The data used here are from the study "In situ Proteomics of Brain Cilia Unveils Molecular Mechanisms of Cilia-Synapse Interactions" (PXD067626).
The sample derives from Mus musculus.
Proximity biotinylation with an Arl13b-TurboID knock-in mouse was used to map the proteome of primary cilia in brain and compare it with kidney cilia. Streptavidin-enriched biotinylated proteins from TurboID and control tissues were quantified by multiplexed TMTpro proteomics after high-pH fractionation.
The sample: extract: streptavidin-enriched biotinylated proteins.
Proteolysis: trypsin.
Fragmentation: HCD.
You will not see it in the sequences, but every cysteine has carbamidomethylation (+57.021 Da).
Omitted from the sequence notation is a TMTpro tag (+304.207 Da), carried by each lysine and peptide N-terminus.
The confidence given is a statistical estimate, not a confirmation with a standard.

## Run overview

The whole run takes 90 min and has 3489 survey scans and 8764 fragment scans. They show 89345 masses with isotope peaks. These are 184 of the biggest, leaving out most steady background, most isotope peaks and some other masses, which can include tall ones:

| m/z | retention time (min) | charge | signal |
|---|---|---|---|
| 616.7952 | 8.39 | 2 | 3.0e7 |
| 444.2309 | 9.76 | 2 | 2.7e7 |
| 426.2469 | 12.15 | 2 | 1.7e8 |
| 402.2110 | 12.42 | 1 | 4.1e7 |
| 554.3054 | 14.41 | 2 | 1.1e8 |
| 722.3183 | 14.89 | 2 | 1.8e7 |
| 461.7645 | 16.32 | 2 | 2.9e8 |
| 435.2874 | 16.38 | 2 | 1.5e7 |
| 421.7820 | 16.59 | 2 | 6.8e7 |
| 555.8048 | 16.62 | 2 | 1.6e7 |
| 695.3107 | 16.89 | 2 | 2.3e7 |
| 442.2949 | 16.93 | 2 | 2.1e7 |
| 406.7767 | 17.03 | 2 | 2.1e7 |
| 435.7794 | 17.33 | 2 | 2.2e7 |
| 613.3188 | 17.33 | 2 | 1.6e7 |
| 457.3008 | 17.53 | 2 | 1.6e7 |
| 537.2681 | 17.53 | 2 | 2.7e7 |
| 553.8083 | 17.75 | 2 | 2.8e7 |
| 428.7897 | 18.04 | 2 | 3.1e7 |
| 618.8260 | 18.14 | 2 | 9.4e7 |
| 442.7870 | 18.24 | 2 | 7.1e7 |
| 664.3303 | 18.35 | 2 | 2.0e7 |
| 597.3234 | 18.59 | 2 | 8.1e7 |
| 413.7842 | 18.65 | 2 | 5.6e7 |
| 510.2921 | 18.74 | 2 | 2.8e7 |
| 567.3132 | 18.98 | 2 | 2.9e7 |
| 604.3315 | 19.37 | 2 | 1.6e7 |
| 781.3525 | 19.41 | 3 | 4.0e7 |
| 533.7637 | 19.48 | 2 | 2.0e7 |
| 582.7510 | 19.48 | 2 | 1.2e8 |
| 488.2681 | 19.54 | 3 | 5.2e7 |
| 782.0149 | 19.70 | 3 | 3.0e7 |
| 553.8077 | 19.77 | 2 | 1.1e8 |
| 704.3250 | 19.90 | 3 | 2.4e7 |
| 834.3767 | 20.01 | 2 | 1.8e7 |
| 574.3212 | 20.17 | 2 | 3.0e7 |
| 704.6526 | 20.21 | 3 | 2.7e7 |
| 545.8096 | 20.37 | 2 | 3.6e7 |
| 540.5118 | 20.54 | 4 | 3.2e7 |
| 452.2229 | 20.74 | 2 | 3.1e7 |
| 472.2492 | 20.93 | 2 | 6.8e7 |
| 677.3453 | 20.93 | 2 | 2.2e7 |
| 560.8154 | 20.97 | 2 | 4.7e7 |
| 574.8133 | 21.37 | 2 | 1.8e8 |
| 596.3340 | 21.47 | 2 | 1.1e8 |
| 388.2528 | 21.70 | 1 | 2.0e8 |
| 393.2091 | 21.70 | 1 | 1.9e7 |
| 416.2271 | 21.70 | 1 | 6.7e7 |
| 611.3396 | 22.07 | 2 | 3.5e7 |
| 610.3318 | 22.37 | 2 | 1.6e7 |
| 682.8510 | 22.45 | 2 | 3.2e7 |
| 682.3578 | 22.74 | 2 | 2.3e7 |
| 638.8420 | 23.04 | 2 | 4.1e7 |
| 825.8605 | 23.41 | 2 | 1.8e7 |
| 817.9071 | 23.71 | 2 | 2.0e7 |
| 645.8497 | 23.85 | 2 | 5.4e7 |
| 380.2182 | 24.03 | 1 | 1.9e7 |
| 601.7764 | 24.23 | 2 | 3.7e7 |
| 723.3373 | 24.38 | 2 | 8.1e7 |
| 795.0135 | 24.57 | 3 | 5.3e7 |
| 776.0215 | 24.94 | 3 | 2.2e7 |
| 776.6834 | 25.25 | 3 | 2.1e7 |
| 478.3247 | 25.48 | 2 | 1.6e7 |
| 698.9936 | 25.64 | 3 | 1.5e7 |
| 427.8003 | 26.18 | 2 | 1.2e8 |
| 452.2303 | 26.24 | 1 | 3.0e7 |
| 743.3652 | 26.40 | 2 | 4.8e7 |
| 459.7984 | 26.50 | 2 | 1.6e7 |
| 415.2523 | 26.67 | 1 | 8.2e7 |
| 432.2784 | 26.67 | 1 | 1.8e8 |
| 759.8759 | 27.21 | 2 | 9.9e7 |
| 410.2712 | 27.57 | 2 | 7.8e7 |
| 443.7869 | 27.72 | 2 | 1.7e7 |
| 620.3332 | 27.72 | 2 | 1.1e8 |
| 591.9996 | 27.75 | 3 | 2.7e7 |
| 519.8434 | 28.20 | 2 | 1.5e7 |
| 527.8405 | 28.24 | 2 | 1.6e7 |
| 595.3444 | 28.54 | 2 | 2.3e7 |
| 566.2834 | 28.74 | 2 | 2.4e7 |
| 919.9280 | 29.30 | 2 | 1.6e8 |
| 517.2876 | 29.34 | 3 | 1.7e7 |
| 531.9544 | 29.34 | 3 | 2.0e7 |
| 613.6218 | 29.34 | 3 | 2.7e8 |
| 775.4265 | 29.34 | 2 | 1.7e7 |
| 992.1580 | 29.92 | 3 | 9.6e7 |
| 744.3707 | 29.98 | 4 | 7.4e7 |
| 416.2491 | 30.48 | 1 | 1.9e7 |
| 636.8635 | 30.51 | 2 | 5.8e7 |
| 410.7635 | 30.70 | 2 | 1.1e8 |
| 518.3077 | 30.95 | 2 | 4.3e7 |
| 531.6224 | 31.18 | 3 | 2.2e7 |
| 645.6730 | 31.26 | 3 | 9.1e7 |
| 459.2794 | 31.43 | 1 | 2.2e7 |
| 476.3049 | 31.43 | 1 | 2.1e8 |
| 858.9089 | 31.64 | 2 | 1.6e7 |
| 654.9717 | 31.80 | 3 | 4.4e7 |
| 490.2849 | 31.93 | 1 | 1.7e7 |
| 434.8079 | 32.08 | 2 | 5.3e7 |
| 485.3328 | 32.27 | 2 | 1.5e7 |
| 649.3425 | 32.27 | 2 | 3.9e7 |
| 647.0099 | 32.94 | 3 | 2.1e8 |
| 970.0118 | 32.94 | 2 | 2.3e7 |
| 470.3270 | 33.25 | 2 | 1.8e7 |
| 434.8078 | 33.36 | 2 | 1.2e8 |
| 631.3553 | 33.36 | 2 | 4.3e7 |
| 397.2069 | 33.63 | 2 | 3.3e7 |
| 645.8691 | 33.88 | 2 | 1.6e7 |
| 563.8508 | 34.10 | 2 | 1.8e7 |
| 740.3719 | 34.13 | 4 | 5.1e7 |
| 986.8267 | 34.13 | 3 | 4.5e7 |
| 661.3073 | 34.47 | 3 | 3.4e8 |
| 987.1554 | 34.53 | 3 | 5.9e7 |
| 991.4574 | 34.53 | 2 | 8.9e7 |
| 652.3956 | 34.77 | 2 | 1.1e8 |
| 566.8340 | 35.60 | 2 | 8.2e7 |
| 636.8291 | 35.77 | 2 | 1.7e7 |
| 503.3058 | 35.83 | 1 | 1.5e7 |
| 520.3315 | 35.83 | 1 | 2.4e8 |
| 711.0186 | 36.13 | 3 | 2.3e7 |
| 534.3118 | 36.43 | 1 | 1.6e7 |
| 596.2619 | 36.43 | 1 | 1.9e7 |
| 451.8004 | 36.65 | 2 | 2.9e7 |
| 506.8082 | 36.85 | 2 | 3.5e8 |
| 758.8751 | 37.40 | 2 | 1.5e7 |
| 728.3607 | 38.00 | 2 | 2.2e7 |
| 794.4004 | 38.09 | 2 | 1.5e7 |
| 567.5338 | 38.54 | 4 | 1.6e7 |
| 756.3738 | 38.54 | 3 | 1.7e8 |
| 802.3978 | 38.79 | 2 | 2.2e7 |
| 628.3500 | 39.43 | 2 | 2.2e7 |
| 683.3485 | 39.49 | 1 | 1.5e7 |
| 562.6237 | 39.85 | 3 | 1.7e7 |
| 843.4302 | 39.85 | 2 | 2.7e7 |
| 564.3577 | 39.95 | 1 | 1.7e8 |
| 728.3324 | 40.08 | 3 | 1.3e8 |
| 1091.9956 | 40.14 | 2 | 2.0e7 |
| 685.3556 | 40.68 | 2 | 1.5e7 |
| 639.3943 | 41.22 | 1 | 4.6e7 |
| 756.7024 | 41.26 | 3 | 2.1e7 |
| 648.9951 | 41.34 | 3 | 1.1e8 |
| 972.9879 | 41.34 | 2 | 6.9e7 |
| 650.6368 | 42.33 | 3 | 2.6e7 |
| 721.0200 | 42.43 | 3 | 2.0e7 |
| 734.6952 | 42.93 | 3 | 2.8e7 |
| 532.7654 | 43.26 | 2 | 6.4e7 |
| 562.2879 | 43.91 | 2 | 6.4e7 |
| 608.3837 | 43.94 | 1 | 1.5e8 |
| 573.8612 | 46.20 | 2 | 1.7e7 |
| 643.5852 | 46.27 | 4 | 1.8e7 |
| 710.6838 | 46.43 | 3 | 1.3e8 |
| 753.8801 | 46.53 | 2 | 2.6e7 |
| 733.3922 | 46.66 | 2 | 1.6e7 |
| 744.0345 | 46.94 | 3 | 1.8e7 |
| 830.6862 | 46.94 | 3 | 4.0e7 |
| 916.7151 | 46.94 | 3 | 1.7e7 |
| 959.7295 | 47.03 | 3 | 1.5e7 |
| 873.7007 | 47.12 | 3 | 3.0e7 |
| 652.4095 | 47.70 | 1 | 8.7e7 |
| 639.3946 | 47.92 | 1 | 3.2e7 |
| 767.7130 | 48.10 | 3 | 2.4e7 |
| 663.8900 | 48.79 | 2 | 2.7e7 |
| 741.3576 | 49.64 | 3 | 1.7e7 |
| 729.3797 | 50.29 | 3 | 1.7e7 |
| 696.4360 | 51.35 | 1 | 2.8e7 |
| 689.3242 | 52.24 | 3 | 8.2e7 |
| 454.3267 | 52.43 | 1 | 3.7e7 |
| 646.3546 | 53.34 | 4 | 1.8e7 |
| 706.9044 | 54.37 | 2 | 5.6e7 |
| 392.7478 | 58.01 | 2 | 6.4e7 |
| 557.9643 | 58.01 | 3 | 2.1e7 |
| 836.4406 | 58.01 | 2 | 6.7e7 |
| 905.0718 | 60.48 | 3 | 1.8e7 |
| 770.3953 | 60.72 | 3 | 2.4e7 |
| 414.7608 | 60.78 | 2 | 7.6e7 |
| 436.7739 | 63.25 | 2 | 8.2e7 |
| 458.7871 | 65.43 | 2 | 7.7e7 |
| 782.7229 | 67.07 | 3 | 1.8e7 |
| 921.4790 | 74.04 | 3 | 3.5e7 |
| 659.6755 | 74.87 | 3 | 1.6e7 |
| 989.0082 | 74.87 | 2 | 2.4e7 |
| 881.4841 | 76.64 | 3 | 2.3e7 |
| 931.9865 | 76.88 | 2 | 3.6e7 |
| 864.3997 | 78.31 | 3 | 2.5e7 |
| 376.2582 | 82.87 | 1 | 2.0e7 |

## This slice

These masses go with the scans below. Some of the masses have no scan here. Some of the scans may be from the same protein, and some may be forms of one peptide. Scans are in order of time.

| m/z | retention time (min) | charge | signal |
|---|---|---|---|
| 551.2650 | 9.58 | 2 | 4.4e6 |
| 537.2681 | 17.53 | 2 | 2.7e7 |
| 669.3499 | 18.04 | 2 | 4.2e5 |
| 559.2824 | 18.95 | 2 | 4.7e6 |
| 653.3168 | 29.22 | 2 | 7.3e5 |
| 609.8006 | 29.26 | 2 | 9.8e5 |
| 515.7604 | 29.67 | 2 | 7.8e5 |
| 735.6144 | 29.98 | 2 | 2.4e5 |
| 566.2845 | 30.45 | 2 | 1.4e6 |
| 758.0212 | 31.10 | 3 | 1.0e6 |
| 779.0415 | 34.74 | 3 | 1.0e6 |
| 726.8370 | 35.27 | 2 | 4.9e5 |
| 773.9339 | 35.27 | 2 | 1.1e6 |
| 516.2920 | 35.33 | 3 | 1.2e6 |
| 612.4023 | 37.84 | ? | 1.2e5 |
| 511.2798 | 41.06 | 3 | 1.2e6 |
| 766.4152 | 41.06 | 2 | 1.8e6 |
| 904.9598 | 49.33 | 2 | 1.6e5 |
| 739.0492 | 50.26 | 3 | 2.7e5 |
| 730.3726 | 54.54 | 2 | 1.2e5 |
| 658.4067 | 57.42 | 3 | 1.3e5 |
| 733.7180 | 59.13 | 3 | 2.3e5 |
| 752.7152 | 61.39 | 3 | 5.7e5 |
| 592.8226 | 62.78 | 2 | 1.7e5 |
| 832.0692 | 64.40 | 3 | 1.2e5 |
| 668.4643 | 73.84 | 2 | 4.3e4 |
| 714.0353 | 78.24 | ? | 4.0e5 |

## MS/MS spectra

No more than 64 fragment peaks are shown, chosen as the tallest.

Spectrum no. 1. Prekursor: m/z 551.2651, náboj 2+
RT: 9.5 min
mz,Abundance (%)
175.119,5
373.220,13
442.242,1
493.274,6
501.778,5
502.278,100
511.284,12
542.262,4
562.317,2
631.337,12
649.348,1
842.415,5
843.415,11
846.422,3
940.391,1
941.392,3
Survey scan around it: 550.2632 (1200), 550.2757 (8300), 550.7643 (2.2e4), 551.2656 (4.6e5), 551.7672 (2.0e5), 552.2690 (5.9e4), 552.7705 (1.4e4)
Interpreted peaks: 175.119 is y1, 373.220 is y3, 442.242 is y4-H3PO4, 502.278 is prec-H3PO4^2, 542.262 is prec-H2O^2, 562.317 is b3, 631.337 is b4-H3PO4
Putative peptide: GAES[Phospho]PTR, 0.95
From: Sorting nexin-14 (Snx14, Q8BHY8)

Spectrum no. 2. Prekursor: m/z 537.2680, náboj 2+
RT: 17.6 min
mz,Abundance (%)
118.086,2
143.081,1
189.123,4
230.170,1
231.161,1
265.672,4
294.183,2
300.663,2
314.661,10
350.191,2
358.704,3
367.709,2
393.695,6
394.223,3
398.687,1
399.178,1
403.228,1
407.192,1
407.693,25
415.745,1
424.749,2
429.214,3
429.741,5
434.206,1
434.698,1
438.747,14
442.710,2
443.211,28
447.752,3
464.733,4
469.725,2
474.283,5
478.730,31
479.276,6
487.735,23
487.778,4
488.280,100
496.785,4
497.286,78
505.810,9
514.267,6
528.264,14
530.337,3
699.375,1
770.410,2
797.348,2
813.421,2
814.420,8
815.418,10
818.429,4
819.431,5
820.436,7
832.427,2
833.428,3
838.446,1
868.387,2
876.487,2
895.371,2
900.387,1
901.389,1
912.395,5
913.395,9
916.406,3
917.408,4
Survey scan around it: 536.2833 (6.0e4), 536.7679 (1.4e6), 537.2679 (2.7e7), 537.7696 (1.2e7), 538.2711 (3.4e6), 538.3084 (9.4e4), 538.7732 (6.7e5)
Interpreted peaks: 118.086 is y1, 143.081 is internal AA, 189.123 is y2, 358.704 is b4-H3PO4^2, 394.223 is b5-H3PO4^2, 398.687 is b4-H2O^2, 399.178 is b4-NH3^2, 407.693 is b4^2, 429.741 is b6-H3PO4^2, 434.206 is b5-H2O^2, 434.698 is b5-NH3^2, 443.211 is b5^2, 469.725 is b6-H2O^2, 478.730 is b6^2, 488.280 is prec-H3PO4^2, 528.264 is prec-H2O^2, 530.337 is b2-H3PO4, 797.348 is b4-NH3, 868.387 is b5-NH3
Putative peptide: RS[Phospho]GEAAV, 0.95
From: ATP-dependent 6-phosphofructokinase, muscle type (Pfkm, P47857)

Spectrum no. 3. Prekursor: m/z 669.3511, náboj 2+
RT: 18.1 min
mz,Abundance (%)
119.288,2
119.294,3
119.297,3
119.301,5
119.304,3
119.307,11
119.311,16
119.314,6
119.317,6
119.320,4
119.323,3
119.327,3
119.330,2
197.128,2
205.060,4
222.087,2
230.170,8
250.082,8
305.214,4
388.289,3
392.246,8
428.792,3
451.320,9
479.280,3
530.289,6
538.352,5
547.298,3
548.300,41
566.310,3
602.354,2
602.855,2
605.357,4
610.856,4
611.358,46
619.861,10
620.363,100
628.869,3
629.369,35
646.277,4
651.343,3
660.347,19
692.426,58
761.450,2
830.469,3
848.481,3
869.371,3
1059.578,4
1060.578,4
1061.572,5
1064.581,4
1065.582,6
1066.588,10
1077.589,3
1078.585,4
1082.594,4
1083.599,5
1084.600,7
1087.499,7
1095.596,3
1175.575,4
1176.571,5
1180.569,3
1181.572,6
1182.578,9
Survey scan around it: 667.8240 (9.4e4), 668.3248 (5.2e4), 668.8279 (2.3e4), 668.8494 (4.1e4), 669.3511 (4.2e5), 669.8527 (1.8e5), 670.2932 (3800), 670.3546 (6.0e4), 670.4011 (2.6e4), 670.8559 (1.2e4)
Interpreted peaks: 305.214 is intact tag, 392.246 is b1, 451.320 is y1, 479.280 is b2, 538.352 is y2, 548.300 is b3-H3PO4, 620.363 is prec-H3PO4^2, 646.277 is b3, 660.347 is prec-H2O^2, 692.426 is y4, 761.450 is y5-H3PO4, 848.481 is y6-H3PO4, 869.371 is b6-H2O
Putative peptide: SSS[Phospho]PGSK, 0.98
From: Probable ATP-dependent RNA helicase DDX46 (Ddx46, Q569Z5)

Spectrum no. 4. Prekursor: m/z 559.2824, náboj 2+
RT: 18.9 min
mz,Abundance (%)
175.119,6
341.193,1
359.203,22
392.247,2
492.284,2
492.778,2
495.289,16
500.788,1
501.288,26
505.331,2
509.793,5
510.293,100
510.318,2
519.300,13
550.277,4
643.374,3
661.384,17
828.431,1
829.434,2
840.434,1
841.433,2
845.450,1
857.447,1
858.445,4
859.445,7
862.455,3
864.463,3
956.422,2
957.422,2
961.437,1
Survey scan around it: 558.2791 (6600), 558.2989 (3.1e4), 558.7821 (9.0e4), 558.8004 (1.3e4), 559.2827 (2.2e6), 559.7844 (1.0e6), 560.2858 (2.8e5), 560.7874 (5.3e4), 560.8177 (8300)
Interpreted peaks: 175.119 is y1, 341.193 is y3-H2O, 359.203 is y3, 392.247 is b1, 505.331 is b2, 510.293 is prec-H3PO4^2, 550.277 is prec-H2O^2, 661.384 is b4-H3PO4
Putative peptide: SLSS[Phospho]PSR, 0.90; SLS[Phospho]SPSR, 0.05
Same sequence; the site is what is uncertain.
From: Calcium-transporting ATPase (Atp2b2, S4R1C4)

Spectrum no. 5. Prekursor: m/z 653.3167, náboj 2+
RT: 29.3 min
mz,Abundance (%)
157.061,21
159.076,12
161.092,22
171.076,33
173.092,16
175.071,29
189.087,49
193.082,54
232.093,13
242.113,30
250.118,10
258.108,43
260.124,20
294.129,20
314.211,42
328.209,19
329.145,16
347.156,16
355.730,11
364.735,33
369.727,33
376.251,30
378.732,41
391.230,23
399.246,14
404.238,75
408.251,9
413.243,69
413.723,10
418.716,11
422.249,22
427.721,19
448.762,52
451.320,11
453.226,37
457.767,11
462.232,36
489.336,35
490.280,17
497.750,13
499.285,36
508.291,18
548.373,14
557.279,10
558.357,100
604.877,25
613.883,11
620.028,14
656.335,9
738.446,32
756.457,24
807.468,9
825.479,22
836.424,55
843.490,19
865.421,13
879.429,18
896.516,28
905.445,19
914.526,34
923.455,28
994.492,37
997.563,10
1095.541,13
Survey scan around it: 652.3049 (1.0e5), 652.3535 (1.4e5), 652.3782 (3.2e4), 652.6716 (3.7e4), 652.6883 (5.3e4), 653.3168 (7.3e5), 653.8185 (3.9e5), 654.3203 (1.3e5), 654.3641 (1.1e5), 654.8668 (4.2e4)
Interpreted peaks: 175.071 is y2-H2O, 193.082 is y2, 242.113 is internal TSA-H2O, 260.124 is internal TSA, 294.129 is y3, 347.156 is y4-H2O, 376.251 is b1, 489.336 is b2, 558.357 is b3-H3PO4, 656.335 is b3, 756.457 is b5-H3PO4, 836.424 is b5-H2O, 843.490 is b6-H3PO4, 914.526 is b7-H3PO4, 923.455 is b6-H2O, 994.492 is b7-H2O, 1095.541 is b8-H2O
Putative peptide: AIS[Phospho]PTSATSS, 0.99
From: Unconventional myosin-Va (Myo5a, Q99104)

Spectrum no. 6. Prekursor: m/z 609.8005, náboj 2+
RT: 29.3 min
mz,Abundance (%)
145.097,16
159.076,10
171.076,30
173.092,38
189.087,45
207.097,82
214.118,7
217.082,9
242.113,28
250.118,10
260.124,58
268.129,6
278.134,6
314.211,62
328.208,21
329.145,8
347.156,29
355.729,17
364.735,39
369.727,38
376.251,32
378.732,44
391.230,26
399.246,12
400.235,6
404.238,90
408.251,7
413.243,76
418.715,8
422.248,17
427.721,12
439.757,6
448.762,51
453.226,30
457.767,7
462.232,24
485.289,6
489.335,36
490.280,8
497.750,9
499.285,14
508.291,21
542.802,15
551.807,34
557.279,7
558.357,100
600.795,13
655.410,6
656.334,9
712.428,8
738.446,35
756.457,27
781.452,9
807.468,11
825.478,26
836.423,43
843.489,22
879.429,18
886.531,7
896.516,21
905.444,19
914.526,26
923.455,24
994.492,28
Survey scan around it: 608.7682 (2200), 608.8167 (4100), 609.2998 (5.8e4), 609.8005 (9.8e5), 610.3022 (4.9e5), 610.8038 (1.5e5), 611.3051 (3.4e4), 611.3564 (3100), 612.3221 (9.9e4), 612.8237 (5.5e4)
Relative to scan 5, the neutral mass is about 87.03 Da lighter. Recurring here: scan 5's b1, b2 and b3. Moved by the same mass: that scan's y3 to 207.097 (y2 here).
Interpreted peaks: 189.087 is y2-H2O, 207.097 is y2, 260.124 is y3-H2O, 278.134 is y3, 347.156 is y4-H2O, 376.251 is b1, 489.335 is b2, 558.357 is b3-H3PO4, 600.795 is prec-H2O^2, 655.410 is b4-H3PO4, 656.334 is b3, 756.457 is b5-H3PO4, 836.423 is b5-H2O, 843.489 is b6-H3PO4, 914.526 is b7-H3PO4, 923.455 is b6-H2O, 994.492 is b7-H2O
Putative peptide: AIS[Phospho]PTSATS, 0.99
From: Unconventional myosin-Va (Myo5a, Q99104)

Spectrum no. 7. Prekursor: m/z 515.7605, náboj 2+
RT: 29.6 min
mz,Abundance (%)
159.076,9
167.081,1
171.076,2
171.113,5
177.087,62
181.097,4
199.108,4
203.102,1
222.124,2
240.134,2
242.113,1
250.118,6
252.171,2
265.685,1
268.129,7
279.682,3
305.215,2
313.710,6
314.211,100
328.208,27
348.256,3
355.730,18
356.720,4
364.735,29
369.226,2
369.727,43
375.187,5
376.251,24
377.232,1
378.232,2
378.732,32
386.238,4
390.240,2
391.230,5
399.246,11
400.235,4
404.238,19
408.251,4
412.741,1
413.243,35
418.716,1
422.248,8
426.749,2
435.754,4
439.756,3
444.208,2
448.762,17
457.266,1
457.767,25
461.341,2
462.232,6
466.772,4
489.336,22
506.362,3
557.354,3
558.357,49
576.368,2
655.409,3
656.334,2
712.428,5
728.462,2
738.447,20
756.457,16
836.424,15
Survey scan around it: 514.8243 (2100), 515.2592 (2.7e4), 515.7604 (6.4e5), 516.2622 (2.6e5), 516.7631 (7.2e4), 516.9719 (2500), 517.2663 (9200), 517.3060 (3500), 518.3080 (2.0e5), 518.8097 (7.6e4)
Against scan 6, this peptide measures about 188.08 Da lighter. Recurring here: scan 6's b1, b2 and b3.
Interpreted peaks: 159.076 is y2-H2O, 177.087 is y2, 305.215 is intact tag, 348.256 is a1, 375.187 is y4, 376.251 is b1, 444.208 is y5-H3PO4, 461.341 is a2, 466.772 is prec-H3PO4^2, 489.336 is b2, 558.357 is b3-H3PO4, 655.409 is b4-H3PO4, 656.334 is b3, 756.457 is b5-H3PO4, 836.424 is b5-H2O
Putative peptide: AIS[Phospho]PTSA, 0.99
From: Unconventional myosin-Va (Myo5a, Q99104) (or a close relative)

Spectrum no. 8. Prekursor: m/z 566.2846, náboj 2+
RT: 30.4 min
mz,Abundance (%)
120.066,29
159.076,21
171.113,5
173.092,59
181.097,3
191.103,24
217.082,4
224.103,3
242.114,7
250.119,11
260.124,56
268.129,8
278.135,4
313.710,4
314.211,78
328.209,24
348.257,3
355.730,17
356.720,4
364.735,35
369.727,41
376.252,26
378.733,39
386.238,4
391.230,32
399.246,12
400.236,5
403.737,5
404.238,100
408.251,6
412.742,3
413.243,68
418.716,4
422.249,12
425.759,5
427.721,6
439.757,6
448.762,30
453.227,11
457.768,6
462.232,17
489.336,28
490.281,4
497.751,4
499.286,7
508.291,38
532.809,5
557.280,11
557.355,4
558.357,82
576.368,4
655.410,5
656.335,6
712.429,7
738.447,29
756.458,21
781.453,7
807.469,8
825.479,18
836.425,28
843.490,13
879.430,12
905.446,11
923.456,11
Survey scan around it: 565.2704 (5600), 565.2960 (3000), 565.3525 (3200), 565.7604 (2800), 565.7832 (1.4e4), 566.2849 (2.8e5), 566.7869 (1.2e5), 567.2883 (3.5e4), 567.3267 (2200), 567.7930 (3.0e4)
Against scan 6, this peptide measures about 87.03 Da lighter. Shared peaks include that scan's b1, b2 and b3. Moved by the same mass: that scan's y2 to 120.066 (y1 here), y3 to 191.103 (y2 here).
Interpreted peaks: 120.066 is y1, 173.092 is y2-H2O, 191.103 is y2, 260.124 is y3-H2O, 278.135 is y3, 348.257 is a1, 376.252 is b1, 489.336 is b2, 557.280 is prec-H2O^2, 558.357 is b3-H3PO4, 655.410 is b4-H3PO4, 656.335 is b3, 756.458 is b5-H3PO4, 836.425 is b5-H2O, 843.490 is b6-H3PO4, 923.456 is b6-H2O
Putative peptide: AIS[Phospho]PTSAT, 0.99
From: Unconventional myosin-Va (Myo5a, Q99104)

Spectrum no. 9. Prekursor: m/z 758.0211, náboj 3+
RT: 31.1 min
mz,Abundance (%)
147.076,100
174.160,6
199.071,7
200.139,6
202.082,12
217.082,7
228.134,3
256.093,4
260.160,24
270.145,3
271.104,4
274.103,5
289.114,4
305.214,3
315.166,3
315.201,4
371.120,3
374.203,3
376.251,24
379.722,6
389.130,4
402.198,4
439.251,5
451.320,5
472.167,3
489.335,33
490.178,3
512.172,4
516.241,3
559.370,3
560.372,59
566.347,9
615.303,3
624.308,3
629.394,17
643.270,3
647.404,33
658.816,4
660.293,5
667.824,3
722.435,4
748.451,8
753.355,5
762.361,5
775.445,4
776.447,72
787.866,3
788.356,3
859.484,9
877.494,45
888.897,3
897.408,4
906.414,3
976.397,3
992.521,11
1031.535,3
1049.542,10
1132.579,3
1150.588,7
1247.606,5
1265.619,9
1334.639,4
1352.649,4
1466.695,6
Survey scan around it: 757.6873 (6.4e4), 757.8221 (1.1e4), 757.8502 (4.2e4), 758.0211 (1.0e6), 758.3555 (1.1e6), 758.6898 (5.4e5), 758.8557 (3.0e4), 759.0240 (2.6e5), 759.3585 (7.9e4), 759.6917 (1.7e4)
Interpreted peaks: 147.076 is y1, 199.071 is internal SE-H2O, 200.139 is internal NI-CO, 202.082 is internal SN, 217.082 is internal SE, 228.134 is internal NI, 256.093 is internal TN[Deamidated]G-H2O, 260.160 is y2, 271.104 is internal SNS-H2O, 274.103 is internal TN[Deamidated]G, 289.114 is internal SNS, 305.214 is intact tag, 315.166 is internal SNI, 374.203 is y3, 376.251 is b1, 389.130 is internal N[Deamidated]GTD, 402.198 is internal SSNI, 489.335 is b2, 560.372 is b3, 629.394 is b4-H2O, 647.404 is b4, 748.451 is a5, 776.447 is b5, 788.356 is y8-H2O, 859.484 is b6-H2O, 877.494 is b6, 992.521 is b7, 1031.535 is b8-H2O, 1049.542 is b8, 1132.579 is b9-H2O, 1150.588 is b9, 1247.606 is b10-H2O, 1265.619 is b10, 1334.639 is b11-H2O, 1352.649 is b11, 1466.695 is b12
Putative peptide: ALASETN[Deamidated]GTDSNGSNSSNIQ, 0.99
From: Protein phosphatase 3 catalytic subunit alpha (Ppp3ca, P63328)

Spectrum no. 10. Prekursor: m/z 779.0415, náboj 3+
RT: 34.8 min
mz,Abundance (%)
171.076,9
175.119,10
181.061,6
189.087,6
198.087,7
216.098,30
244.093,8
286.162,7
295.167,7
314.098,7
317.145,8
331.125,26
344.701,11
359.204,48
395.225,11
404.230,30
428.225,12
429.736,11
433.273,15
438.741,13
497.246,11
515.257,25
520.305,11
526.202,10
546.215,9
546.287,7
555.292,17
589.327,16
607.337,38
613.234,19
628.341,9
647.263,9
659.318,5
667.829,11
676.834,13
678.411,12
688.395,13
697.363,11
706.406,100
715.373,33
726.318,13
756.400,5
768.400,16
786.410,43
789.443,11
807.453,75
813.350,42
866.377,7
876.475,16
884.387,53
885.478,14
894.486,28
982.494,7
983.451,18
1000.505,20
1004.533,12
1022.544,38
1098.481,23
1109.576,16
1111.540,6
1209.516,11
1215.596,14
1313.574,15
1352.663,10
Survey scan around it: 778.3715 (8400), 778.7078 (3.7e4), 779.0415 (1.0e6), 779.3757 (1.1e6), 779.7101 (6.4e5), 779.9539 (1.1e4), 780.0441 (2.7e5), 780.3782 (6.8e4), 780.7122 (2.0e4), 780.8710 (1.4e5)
Interpreted peaks: 171.076 is internal TS-H2O, 175.119 is y1, 189.087 is internal TS, 198.087 is internal SQ-H2O, 216.098 is internal SQ, 244.093 is internal QD, 317.145 is internal TSQ, 331.125 is internal SQD, 359.204 is y3, 428.225 is y4-H3PO4, 433.273 is b1, 515.257 is y5-H3PO4, 520.305 is b2, 526.202 is y4, 589.327 is b3-H2O, 607.337 is b3, 613.234 is y5, 628.341 is y6-H3PO4, 678.411 is a4, 688.395 is b4-H2O, 706.406 is b4, 715.373 is y7-H3PO4, 726.318 is y6, 786.410 is y8-H3PO4, 789.443 is b5-H2O, 807.453 is b5, 813.350 is y7, 866.377 is y8-H2O, 876.475 is b6-H2O, 884.387 is y8, 885.478 is y9-H3PO4, 894.486 is b6, 983.451 is y9, 1000.505 is y10-H3PO4, 1004.533 is b7-H2O, 1022.544 is b7, 1098.481 is y10, 1109.576 is b8, 1209.516 is y11-NH3, 1215.596 is y12-H3PO4, 1313.574 is y12, 1352.663 is b10
Putative peptide: QSSVTSQSQDVASLSS[Phospho]PSR, 0.98
From: Calcium-transporting ATPase (Atp2b2, S4R1C4)

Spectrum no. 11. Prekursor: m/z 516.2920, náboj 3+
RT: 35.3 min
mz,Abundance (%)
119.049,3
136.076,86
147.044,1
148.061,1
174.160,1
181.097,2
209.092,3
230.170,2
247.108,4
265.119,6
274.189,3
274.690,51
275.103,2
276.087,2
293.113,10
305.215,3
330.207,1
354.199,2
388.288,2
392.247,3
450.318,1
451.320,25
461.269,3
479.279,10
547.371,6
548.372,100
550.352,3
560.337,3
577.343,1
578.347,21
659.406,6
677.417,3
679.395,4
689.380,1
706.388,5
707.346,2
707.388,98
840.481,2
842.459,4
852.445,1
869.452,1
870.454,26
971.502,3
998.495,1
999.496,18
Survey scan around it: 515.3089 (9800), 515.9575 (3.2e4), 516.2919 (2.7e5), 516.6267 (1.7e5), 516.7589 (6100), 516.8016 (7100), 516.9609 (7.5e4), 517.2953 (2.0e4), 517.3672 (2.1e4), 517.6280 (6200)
Interpreted peaks: 136.076 is Imm-Y, 265.119 is internal EY-CO, 274.690 is y2^2, 275.103 is internal EY-H2O, 293.113 is internal EY, 305.215 is intact tag, 330.207 is y3-H2O^2, 392.247 is b1, 451.320 is y1, 461.269 is b2-H2O, 479.279 is b2, 548.372 is y2, 550.352 is a3, 560.337 is b3-H2O, 578.347 is b3, 659.406 is y3-H2O, 677.417 is y3, 679.395 is a4, 689.380 is b4-H2O, 707.388 is b4, 840.481 is y4, 842.459 is a5, 852.445 is b5-H2O, 870.454 is b5, 971.502 is a6, 999.496 is b6
Putative peptide: SSVEYEPK, 0.99
From: Propionyl-CoA carboxylase alpha chain, mitochondrial (Pcca, Q91ZA3)

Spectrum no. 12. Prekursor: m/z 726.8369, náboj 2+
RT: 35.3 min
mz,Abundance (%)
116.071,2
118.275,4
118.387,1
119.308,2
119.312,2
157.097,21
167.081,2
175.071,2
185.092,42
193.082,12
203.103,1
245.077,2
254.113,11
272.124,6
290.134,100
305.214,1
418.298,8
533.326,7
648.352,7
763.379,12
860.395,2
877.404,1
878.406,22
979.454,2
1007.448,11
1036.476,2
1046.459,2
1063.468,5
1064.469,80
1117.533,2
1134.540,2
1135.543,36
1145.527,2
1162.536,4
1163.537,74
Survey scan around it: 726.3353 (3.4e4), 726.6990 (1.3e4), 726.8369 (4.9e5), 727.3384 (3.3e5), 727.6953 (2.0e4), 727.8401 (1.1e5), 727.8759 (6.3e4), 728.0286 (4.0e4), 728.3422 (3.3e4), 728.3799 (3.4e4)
Interpreted peaks: 157.097 is internal GV, 167.081 is internal PS-H2O, 175.071 is y2-H2O, 185.092 is internal PS, 193.082 is y2, 245.077 is internal DE, 272.124 is y3-H2O, 290.134 is y3, 305.214 is intact tag, 418.298 is b1, 533.326 is b2, 648.352 is b3, 763.379 is b4, 860.395 is b5-H2O, 878.406 is b5, 979.454 is a6, 1007.448 is b6, 1036.476 is a7, 1046.459 is b7-H2O, 1064.469 is b7, 1135.543 is a8, 1145.527 is b8-H2O, 1163.537 is b8
Putative peptide: LDDDDEGVPSS, 0.99
From: Cyclin-dependent kinase 5 (Cdk5, P49615)

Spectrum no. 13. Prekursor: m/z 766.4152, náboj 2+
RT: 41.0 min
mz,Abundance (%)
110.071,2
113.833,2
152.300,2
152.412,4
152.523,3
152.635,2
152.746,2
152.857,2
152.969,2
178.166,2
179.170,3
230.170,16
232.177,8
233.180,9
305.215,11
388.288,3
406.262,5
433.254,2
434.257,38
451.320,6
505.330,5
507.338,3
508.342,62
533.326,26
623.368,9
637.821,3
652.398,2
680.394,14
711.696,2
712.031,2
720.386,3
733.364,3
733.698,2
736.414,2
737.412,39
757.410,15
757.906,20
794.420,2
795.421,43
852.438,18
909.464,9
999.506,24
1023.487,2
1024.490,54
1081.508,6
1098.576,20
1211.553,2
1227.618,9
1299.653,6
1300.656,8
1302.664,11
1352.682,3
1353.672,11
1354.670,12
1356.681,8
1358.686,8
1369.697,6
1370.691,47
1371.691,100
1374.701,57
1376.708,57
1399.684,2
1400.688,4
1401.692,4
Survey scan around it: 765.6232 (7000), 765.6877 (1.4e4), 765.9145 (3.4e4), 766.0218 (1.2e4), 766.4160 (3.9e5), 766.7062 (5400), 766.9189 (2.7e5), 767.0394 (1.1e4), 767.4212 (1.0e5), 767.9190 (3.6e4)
Interpreted peaks: 305.215 is intact tag, 406.262 is a1, 434.257 is b1, 451.320 is y1, 505.330 is a2, 508.342 is y2, 533.326 is b2, 623.368 is y3, 652.398 is a3, 680.394 is b3, 720.386 is y4-NH3, 737.412 is y4, 757.410 is prec-H2O^2, 757.906 is prec-NH3^2, 795.421 is b4, 852.438 is y5, 909.464 is b5, 999.506 is y6, 1024.490 is b6, 1081.508 is b7, 1098.576 is y7
Putative peptide: EVFDNDGK, 0.99
From: Protein phosphatase 3 catalytic subunit alpha (Ppp3ca, P63328)

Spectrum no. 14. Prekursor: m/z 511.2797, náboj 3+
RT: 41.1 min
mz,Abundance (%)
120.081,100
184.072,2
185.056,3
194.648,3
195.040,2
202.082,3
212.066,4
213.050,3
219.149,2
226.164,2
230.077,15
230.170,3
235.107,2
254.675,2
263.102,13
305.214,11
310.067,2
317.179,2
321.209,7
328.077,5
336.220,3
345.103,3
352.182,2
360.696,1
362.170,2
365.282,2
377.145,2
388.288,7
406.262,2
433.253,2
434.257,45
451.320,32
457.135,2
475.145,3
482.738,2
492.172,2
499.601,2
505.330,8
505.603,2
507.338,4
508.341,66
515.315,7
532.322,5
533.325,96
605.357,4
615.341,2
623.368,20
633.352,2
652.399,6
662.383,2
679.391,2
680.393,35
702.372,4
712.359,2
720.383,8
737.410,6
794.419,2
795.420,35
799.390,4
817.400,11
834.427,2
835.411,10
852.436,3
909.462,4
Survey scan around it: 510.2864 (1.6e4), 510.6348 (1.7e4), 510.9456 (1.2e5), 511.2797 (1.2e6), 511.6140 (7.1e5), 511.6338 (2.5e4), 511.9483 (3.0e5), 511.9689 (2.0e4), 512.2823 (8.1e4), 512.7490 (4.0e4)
The same neutral mass as scan 13, at another charge and at about the same time. The peaks in common include that scan's b3, b4, b5, y1, y2, y3, y4 and y5.
Interpreted peaks: 120.081 is Imm-F, 202.082 is internal DN-CO, 226.164 is y1^2, 230.077 is internal DN, 235.107 is internal FD-CO, 254.675 is y2^2, 263.102 is internal FD, 305.214 is intact tag, 345.103 is internal DND, 360.696 is y4-NH3^2, 362.170 is internal VFD, 377.145 is internal FDN, 406.262 is a1, 434.257 is b1, 451.320 is y1, 492.172 is internal FDND, 505.330 is a2, 505.603 is prec-NH3^3, 508.341 is y2, 515.315 is b2-H2O, 533.325 is b2, 605.357 is y3-H2O, 623.368 is y3, 652.399 is a3, 662.383 is b3-H2O, 680.393 is b3, 720.383 is y4-NH3, 737.410 is y4, 795.420 is b4, 834.427 is y5-H2O, 835.411 is y5-NH3, 852.436 is y5, 909.462 is b5
Putative peptide: EVFDNDGK, 0.99
From: Protein phosphatase 3 catalytic subunit alpha (Ppp3ca, P63328)

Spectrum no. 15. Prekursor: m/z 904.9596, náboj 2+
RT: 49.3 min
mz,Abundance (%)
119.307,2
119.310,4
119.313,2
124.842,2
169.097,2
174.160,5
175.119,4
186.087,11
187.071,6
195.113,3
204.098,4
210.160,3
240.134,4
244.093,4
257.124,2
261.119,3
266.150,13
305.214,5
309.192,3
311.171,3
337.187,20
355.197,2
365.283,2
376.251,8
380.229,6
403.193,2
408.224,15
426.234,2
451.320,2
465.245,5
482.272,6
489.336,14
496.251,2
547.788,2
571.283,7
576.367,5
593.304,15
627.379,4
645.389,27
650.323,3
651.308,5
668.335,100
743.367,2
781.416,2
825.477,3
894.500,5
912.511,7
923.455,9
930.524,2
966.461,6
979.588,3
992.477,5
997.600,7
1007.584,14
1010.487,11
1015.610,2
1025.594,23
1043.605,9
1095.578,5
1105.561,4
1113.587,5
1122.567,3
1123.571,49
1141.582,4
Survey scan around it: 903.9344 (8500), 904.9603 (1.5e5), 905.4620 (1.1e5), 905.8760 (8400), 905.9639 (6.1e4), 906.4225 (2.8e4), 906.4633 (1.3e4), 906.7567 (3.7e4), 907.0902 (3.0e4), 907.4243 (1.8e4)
Interpreted peaks: 169.097 is internal PA, 186.087 is y2-H2O, 187.071 is y2-NH3, 195.113 is internal PP, 204.098 is y2, 240.134 is internal PAA, 244.093 is y3-NH3, 257.124 is internal AGQ, 261.119 is y3, 266.150 is internal PPA, 305.214 is intact tag, 311.171 is internal PAAA, 337.187 is internal PPAA, 376.251 is b1, 403.193 is y5, 408.224 is internal PPAAA, 465.245 is internal PPAAAG, 489.336 is b2, 496.251 is internal PAAAGQ, 571.283 is y7, 576.367 is b3, 645.389 is b4-H3PO4, 651.308 is y8-NH3, 668.335 is y8, 743.367 is b4, 781.416 is y9, 923.455 is b6-H2O, 930.524 is b7-H3PO4, 1010.487 is b7-H2O, 1043.605 is b8-H3PO4, 1113.587 is a8, 1123.571 is b8-H2O, 1141.582 is b8
Putative peptide: ALSS[Phospho]PTSLPPAAAGQG, 0.99
From: Calcium-transporting ATPase (Atp2b2, S4R1C4)

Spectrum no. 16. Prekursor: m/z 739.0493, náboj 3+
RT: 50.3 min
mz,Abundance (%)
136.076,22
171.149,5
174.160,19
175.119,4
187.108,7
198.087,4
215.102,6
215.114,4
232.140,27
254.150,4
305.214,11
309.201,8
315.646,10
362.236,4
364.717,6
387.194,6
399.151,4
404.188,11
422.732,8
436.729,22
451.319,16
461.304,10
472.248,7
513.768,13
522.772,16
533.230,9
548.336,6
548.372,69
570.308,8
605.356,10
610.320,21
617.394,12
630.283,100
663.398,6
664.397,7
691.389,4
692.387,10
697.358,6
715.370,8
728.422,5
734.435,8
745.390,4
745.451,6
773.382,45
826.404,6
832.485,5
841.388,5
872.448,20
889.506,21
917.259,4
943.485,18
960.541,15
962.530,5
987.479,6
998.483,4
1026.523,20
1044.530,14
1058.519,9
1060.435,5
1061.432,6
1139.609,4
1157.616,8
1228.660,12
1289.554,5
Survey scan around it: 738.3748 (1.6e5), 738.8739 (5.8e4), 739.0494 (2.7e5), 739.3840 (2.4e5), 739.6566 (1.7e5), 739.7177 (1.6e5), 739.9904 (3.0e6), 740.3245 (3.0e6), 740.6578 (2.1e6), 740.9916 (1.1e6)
Interpreted peaks: 136.076 is Imm-Y, 305.214 is intact tag, 309.201 is y3-H3PO4^2, 451.319 is y1, 548.372 is y2, 610.320 is b3, 617.394 is y3-H3PO4, 697.358 is y3-H2O, 715.370 is y3, 745.390 is a4, 745.451 is y4-H3PO4, 773.382 is b4, 826.404 is y4-NH3, 832.485 is y5-H3PO4, 872.448 is b5, 889.506 is y6-H3PO4, 943.485 is b6, 960.541 is y7-H3PO4, 987.479 is y6, 1026.523 is b7-H2O, 1044.530 is b7, 1058.519 is y7, 1139.609 is b8-H2O, 1157.616 is b8, 1228.660 is b9
Putative peptide: TGM[Oxidation]YVATLAGSQS[Phospho]PK, 0.99
From: Sodium-dependent proline transporter (Slc6a7, Q6PGE7)

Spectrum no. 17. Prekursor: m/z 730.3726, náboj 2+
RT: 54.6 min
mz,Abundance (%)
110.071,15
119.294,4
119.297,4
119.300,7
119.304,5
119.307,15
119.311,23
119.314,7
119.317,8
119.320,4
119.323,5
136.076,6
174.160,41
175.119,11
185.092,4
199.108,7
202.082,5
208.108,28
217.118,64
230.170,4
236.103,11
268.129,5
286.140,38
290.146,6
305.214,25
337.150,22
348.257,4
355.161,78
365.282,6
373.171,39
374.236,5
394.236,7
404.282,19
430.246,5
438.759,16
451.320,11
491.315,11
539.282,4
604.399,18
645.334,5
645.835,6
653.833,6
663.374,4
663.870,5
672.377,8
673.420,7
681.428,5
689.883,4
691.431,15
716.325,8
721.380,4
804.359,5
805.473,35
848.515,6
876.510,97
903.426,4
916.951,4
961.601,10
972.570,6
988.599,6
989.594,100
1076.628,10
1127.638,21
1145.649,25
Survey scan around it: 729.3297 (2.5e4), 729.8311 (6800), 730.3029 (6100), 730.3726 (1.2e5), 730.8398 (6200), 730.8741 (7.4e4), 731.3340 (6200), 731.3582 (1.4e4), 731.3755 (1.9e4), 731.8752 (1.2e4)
Interpreted peaks: 199.108 is y2-H2O, 202.082 is internal SN, 217.118 is y2, 286.140 is y3-H3PO4, 305.214 is intact tag, 373.171 is y4-H3PO4, 404.282 is b1, 491.315 is b2, 604.399 is b3, 673.420 is b4-H2O, 691.431 is b4, 805.473 is b5, 848.515 is a6, 876.510 is b6, 961.601 is a7, 972.570 is b7-NH3, 989.594 is b7, 1076.628 is b8, 1145.649 is b9-H3PO4
Putative peptide: VSLSNALSS[Phospho]PT, 0.99
From: Calcium-transporting ATPase (Atp2b2, S4R1C4)

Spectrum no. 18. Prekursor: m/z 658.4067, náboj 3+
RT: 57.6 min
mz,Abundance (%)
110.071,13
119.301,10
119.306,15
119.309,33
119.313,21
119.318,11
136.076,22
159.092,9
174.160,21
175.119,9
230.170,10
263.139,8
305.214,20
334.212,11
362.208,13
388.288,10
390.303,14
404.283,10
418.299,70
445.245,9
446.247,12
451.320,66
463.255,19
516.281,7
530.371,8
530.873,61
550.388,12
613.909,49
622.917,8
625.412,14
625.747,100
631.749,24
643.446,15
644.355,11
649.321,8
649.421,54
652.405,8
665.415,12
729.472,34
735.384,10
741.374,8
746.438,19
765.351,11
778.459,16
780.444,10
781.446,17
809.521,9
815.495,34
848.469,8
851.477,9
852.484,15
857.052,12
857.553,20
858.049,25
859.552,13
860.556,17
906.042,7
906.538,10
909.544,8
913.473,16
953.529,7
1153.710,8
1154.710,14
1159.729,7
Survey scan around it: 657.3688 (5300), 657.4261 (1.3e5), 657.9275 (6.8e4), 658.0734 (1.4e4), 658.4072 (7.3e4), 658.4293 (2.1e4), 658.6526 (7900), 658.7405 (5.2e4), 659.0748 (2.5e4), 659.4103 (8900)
Interpreted peaks: 305.214 is intact tag, 390.303 is a1, 418.299 is b1, 451.320 is y1, 530.873 is b4^2, 613.909 is b6-H3PO4^2, 625.747 is prec-H3PO4^3, 643.446 is internal PLK, 649.421 is y3, 652.405 is prec-H2O^3, 729.472 is y8-H3PO4^2, 778.459 is y8^2, 815.495 is y5-H3PO4, 913.473 is y5
Putative peptide: IPLKPS[Phospho]PTK, 0.95
From: Phosphatidylinositol 4-phosphate 5-kinase type-1 alpha (Pip5k1a, P70182)

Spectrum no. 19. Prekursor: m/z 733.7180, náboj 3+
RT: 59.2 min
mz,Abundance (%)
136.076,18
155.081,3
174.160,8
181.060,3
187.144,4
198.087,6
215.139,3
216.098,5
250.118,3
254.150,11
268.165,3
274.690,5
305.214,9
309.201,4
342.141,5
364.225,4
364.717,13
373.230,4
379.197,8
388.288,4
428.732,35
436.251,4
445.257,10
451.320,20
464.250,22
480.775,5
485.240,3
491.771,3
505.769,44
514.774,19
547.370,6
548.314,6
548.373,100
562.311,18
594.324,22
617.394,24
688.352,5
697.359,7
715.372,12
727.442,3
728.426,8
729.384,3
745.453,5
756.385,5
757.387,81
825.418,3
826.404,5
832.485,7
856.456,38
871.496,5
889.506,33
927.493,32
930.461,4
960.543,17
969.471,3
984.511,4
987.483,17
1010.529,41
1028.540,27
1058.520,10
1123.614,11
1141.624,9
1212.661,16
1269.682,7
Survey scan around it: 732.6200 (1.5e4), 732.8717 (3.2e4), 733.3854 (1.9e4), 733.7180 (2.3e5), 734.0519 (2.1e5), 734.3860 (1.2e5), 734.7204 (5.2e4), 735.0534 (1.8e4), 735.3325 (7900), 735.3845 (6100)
Compared with scan 16, this peptide measures about 15.99 Da lighter. Recurring here: scan 16's y1, y2, y3, y6 and y7. Moved by the same mass: that scan's b3 to 594.324, b4 to 757.387, b5 to 856.456, b6 to 927.493, b7 to 1028.540.
Interpreted peaks: 136.076 is Imm-Y, 187.144 is internal TL-CO, 198.087 is internal SQ-H2O, 215.139 is internal TL, 216.098 is internal SQ, 274.690 is y2^2, 305.214 is intact tag, 309.201 is y3-H3PO4^2, 373.230 is y4-H3PO4^2, 445.257 is y6-H3PO4^2, 451.320 is y1, 480.775 is y7-H3PO4^2, 485.240 is y6-H2O^2, 548.373 is y2, 594.324 is b3, 617.394 is y3-H3PO4, 697.359 is y3-H2O, 715.372 is y3, 745.453 is y4-H3PO4, 757.387 is b4, 825.418 is y4-H2O, 826.404 is y4-NH3, 832.485 is y5-H3PO4, 856.456 is b5, 889.506 is y6-H3PO4, 927.493 is b6, 930.461 is y5, 960.543 is y7-H3PO4, 969.471 is y6-H2O, 987.483 is y6, 1010.529 is b7-H2O, 1028.540 is b7, 1058.520 is y7, 1123.614 is b8-H2O, 1141.624 is b8, 1212.661 is b9, 1269.682 is b10
Putative peptide: TGMYVATLAGSQS[Phospho]PK, 0.99
From: Sodium-dependent proline transporter (Slc6a7, Q6PGE7)

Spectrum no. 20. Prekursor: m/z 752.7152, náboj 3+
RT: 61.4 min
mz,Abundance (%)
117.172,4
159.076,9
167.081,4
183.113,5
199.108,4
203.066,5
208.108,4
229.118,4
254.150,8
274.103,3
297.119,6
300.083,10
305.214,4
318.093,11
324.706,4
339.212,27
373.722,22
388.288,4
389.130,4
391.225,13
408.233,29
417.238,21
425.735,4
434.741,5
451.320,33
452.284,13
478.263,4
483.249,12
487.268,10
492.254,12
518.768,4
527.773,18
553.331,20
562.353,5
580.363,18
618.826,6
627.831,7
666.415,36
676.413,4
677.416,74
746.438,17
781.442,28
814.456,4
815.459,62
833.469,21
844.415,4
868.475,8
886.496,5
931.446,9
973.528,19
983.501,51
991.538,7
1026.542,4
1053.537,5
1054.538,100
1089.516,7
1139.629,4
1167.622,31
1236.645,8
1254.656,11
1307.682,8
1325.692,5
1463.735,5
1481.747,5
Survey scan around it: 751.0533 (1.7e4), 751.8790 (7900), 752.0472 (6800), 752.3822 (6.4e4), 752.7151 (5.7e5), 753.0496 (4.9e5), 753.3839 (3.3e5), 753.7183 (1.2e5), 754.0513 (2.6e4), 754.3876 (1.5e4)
Interpreted peaks: 159.076 is internal SA, 203.066 is internal DS, 229.118 is internal ID, 274.103 is internal SDA, 300.083 is internal DSD-H2O, 305.214 is intact tag, 318.093 is internal DSD, 339.212 is y3^2, 373.722 is y4-H3PO4^2, 389.130 is internal DSDA, 417.238 is y5-H3PO4^2, 451.320 is y1, 452.284 is b1, 553.331 is b2, 562.353 is y2-H2O, 580.363 is y2, 666.415 is b3, 677.416 is y3, 746.438 is y4-H3PO4, 781.442 is b4, 833.469 is y5-H3PO4, 844.415 is y4, 868.475 is b5, 931.446 is y5, 983.501 is b6, 991.538 is y7-H3PO4, 1026.542 is a7, 1054.538 is b7, 1089.516 is y7, 1139.629 is a8, 1167.622 is b8, 1236.645 is b9-H2O, 1254.656 is b9, 1307.682 is b10-H2O, 1325.692 is b10, 1481.747 is b12-H3PO4
Putative peptide: FTIDSDAISASS[Phospho]PEK, 0.99
From: Rho guanine nucleotide exchange factor TIAM1 (Tiam1, Q60610)

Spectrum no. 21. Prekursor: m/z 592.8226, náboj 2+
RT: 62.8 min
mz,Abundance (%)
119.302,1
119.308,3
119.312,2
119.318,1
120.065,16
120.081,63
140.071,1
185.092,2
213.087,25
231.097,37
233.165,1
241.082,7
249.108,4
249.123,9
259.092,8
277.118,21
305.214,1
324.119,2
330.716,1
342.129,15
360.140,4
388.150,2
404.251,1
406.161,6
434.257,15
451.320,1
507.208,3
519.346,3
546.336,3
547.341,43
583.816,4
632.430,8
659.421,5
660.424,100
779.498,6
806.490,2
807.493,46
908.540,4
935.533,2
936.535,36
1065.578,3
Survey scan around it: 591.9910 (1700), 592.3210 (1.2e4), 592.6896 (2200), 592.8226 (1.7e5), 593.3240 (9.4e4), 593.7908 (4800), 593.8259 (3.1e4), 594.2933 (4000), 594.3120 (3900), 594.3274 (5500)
Interpreted peaks: 120.065 is y1, 120.081 is Imm-F, 231.097 is y2-H2O, 241.082 is internal EE-H2O, 249.108 is y2, 249.123 is internal FE-CO, 259.092 is internal EE, 277.118 is internal FE, 305.214 is intact tag, 360.140 is y3-H2O, 388.150 is internal FEE-H2O, 406.161 is internal FEE, 434.257 is b1, 507.208 is y4-H2O, 519.346 is a2, 547.341 is b2, 583.816 is prec-H2O^2, 632.430 is a3, 660.424 is b3, 779.498 is a4, 807.493 is b4, 908.540 is a5, 936.535 is b5, 1065.578 is b6
Putative peptide: ELIFEET, 0.99
From: Mitogen-activated protein kinase 1 (Mapk1, P63085)

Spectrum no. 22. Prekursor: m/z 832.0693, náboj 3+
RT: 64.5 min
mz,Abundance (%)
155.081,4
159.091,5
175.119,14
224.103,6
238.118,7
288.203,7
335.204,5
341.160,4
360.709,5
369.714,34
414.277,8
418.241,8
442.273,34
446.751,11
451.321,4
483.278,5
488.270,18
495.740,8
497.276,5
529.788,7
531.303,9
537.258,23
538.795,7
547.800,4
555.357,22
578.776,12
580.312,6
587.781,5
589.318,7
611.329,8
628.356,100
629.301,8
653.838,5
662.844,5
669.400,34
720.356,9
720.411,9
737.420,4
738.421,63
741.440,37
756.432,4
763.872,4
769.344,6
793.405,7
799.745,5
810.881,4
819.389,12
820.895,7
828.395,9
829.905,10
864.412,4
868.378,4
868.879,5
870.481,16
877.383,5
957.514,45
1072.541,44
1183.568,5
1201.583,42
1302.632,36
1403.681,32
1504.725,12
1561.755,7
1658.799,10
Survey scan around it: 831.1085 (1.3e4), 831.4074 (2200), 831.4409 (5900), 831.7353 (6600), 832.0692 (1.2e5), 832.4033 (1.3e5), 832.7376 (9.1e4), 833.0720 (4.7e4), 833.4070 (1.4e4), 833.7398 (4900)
Interpreted peaks: 155.081 is internal PG, 159.091 is Imm-W, 175.119 is y1, 288.203 is y2, 335.204 is b3^2, 341.160 is internal PGW, 369.714 is b4-H3PO4^2, 414.277 is a1, 418.241 is b5-H3PO4^2, 442.273 is b1, 446.751 is b6-H3PO4^2, 495.740 is b6^2, 497.276 is b7-H3PO4^2, 531.303 is y4, 537.258 is b7-H2O^2, 547.800 is b8-H3PO4^2, 555.357 is b2, 587.781 is b8-H2O^2, 611.329 is y5-NH3, 628.356 is y5, 662.844 is b10-H3PO4^2, 669.400 is b3, 720.356 is b11-H3PO4^2, 738.421 is b4-H3PO4, 741.440 is y6, 763.872 is b12-H3PO4^2, 769.344 is b11^2, 820.895 is y15-H2O^2, 828.395 is b13-H3PO4^2, 829.905 is y15^2, 864.412 is y16-H3PO4^2, 868.378 is b13-H2O^2, 868.879 is b13-H2O^2 13C, 870.481 is y7, 877.383 is b13^2, 957.514 is y8, 1072.541 is y9, 1183.568 is y10-H2O, 1201.583 is y10, 1302.632 is y11, 1403.681 is y12, 1504.725 is y13, 1561.755 is y14, 1658.799 is y15
Putative peptide: HLNS[Phospho]PGTTTEDSELPGWLR, 0.99
From: Mitogen-activated protein kinase kinase kinase 5 (Map3k5, O35099)

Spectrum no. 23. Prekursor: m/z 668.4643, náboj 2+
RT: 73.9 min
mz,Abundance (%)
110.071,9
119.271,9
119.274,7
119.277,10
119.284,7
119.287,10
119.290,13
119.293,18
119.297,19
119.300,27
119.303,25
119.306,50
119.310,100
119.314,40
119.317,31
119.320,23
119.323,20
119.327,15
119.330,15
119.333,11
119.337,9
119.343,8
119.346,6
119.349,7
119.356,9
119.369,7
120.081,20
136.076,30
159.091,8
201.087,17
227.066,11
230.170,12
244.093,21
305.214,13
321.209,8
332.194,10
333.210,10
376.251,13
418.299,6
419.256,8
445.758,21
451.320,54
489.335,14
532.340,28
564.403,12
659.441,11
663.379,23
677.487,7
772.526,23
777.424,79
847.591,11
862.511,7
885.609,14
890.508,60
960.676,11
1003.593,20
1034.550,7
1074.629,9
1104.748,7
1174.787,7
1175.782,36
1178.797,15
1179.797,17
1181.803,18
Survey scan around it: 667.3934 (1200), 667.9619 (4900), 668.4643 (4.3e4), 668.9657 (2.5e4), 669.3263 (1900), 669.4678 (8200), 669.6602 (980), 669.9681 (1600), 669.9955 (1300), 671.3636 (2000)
Interpreted peaks: 305.214 is intact tag, 376.251 is b1, 451.320 is y1, 564.403 is y2, 659.441 is b4, 677.487 is y3, 772.526 is b5, 885.609 is b6, 960.676 is y6
Putative peptide: AGIILLK, 0.60; AIGILLK, 0.25
The order of two neighbouring residues is in doubt.
From: Obg-like ATPase 1 (Ola1, B1AYJ9), if the peptide is right

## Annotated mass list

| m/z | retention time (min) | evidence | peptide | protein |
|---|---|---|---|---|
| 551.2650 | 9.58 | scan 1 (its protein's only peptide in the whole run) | GAES[Phospho]PTR | Snx14 (rests on one peptide) |
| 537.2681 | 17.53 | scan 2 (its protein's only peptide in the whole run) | RS[Phospho]GEAAV | Pfkm (rests on one peptide) |
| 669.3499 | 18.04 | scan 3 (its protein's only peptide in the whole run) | SSS[Phospho]PGSK | Ddx46 (rests on one peptide) |
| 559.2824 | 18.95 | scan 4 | SLSS[Phospho]PSR (site uncertain) | Atp2b2 |
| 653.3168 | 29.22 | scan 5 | AIS[Phospho]PTSATSS | Myo5a |
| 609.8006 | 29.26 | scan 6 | AIS[Phospho]PTSATS | Myo5a |
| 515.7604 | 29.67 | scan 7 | AIS[Phospho]PTSA | Myo5a (or a close relative) |
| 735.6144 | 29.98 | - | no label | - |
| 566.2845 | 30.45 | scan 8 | AIS[Phospho]PTSAT | Myo5a |
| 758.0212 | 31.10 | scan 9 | ALASETN[Deamidated]GTDSNGSNSSNIQ | Ppp3ca |
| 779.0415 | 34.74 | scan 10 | QSSVTSQSQDVASLSS[Phospho]PSR | Atp2b2 |
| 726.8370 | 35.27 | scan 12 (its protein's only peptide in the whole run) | LDDDDEGVPSS | Cdk5 (rests on one peptide) |
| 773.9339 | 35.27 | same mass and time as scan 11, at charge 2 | SSVEYEPK | Pcca |
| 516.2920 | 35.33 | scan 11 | SSVEYEPK | Pcca |
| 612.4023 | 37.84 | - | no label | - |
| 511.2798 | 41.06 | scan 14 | EVFDNDGK | Ppp3ca |
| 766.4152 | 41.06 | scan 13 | EVFDNDGK | Ppp3ca |
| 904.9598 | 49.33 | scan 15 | ALSS[Phospho]PTSLPPAAAGQG | Atp2b2 |
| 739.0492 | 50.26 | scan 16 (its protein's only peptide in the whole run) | TGM[Oxidation]YVATLAGSQS[Phospho]PK | Slc6a7 (rests on one peptide) |
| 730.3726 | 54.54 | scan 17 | VSLSNALSS[Phospho]PT | Atp2b2 |
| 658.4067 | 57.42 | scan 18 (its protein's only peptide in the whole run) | IPLKPS[Phospho]PTK | Pip5k1a (rests on one peptide) |
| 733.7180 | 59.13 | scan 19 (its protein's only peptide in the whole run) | TGMYVATLAGSQS[Phospho]PK | Slc6a7 (rests on one peptide) |
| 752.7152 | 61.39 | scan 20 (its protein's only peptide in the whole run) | FTIDSDAISASS[Phospho]PEK | Tiam1 (rests on one peptide) |
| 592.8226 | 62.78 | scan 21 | ELIFEET | Mapk1 |
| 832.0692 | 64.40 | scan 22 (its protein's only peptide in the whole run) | HLNS[Phospho]PGTTTEDSELPGWLR | Map3k5 (rests on one peptide) |
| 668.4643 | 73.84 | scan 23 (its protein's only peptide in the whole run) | AGIILLK (uncertain) | Ola1, if the peptide is right (rests on one peptide) |
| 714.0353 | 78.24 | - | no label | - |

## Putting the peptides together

- Scans 4, 10, 15 and 17: 4 peptides of Calcium-transporting ATPase (Atp2b2, S4R1C4). These scans cover residues 1115-1154 of its 1154 residues.
- Scans 5, 6, 7 and 8: 4 peptides of Unconventional myosin-Va (Myo5a, Q99104). These scans cover residues 598-607 of its 1853 residues. 1 of the peptides could also come from a close relative.
- Scans 9, 13 and 14: 2 peptides of Protein phosphatase 3 catalytic subunit alpha (Ppp3ca, P63328). These scans cover residues 33-40 and 502-521 of its 521 residues.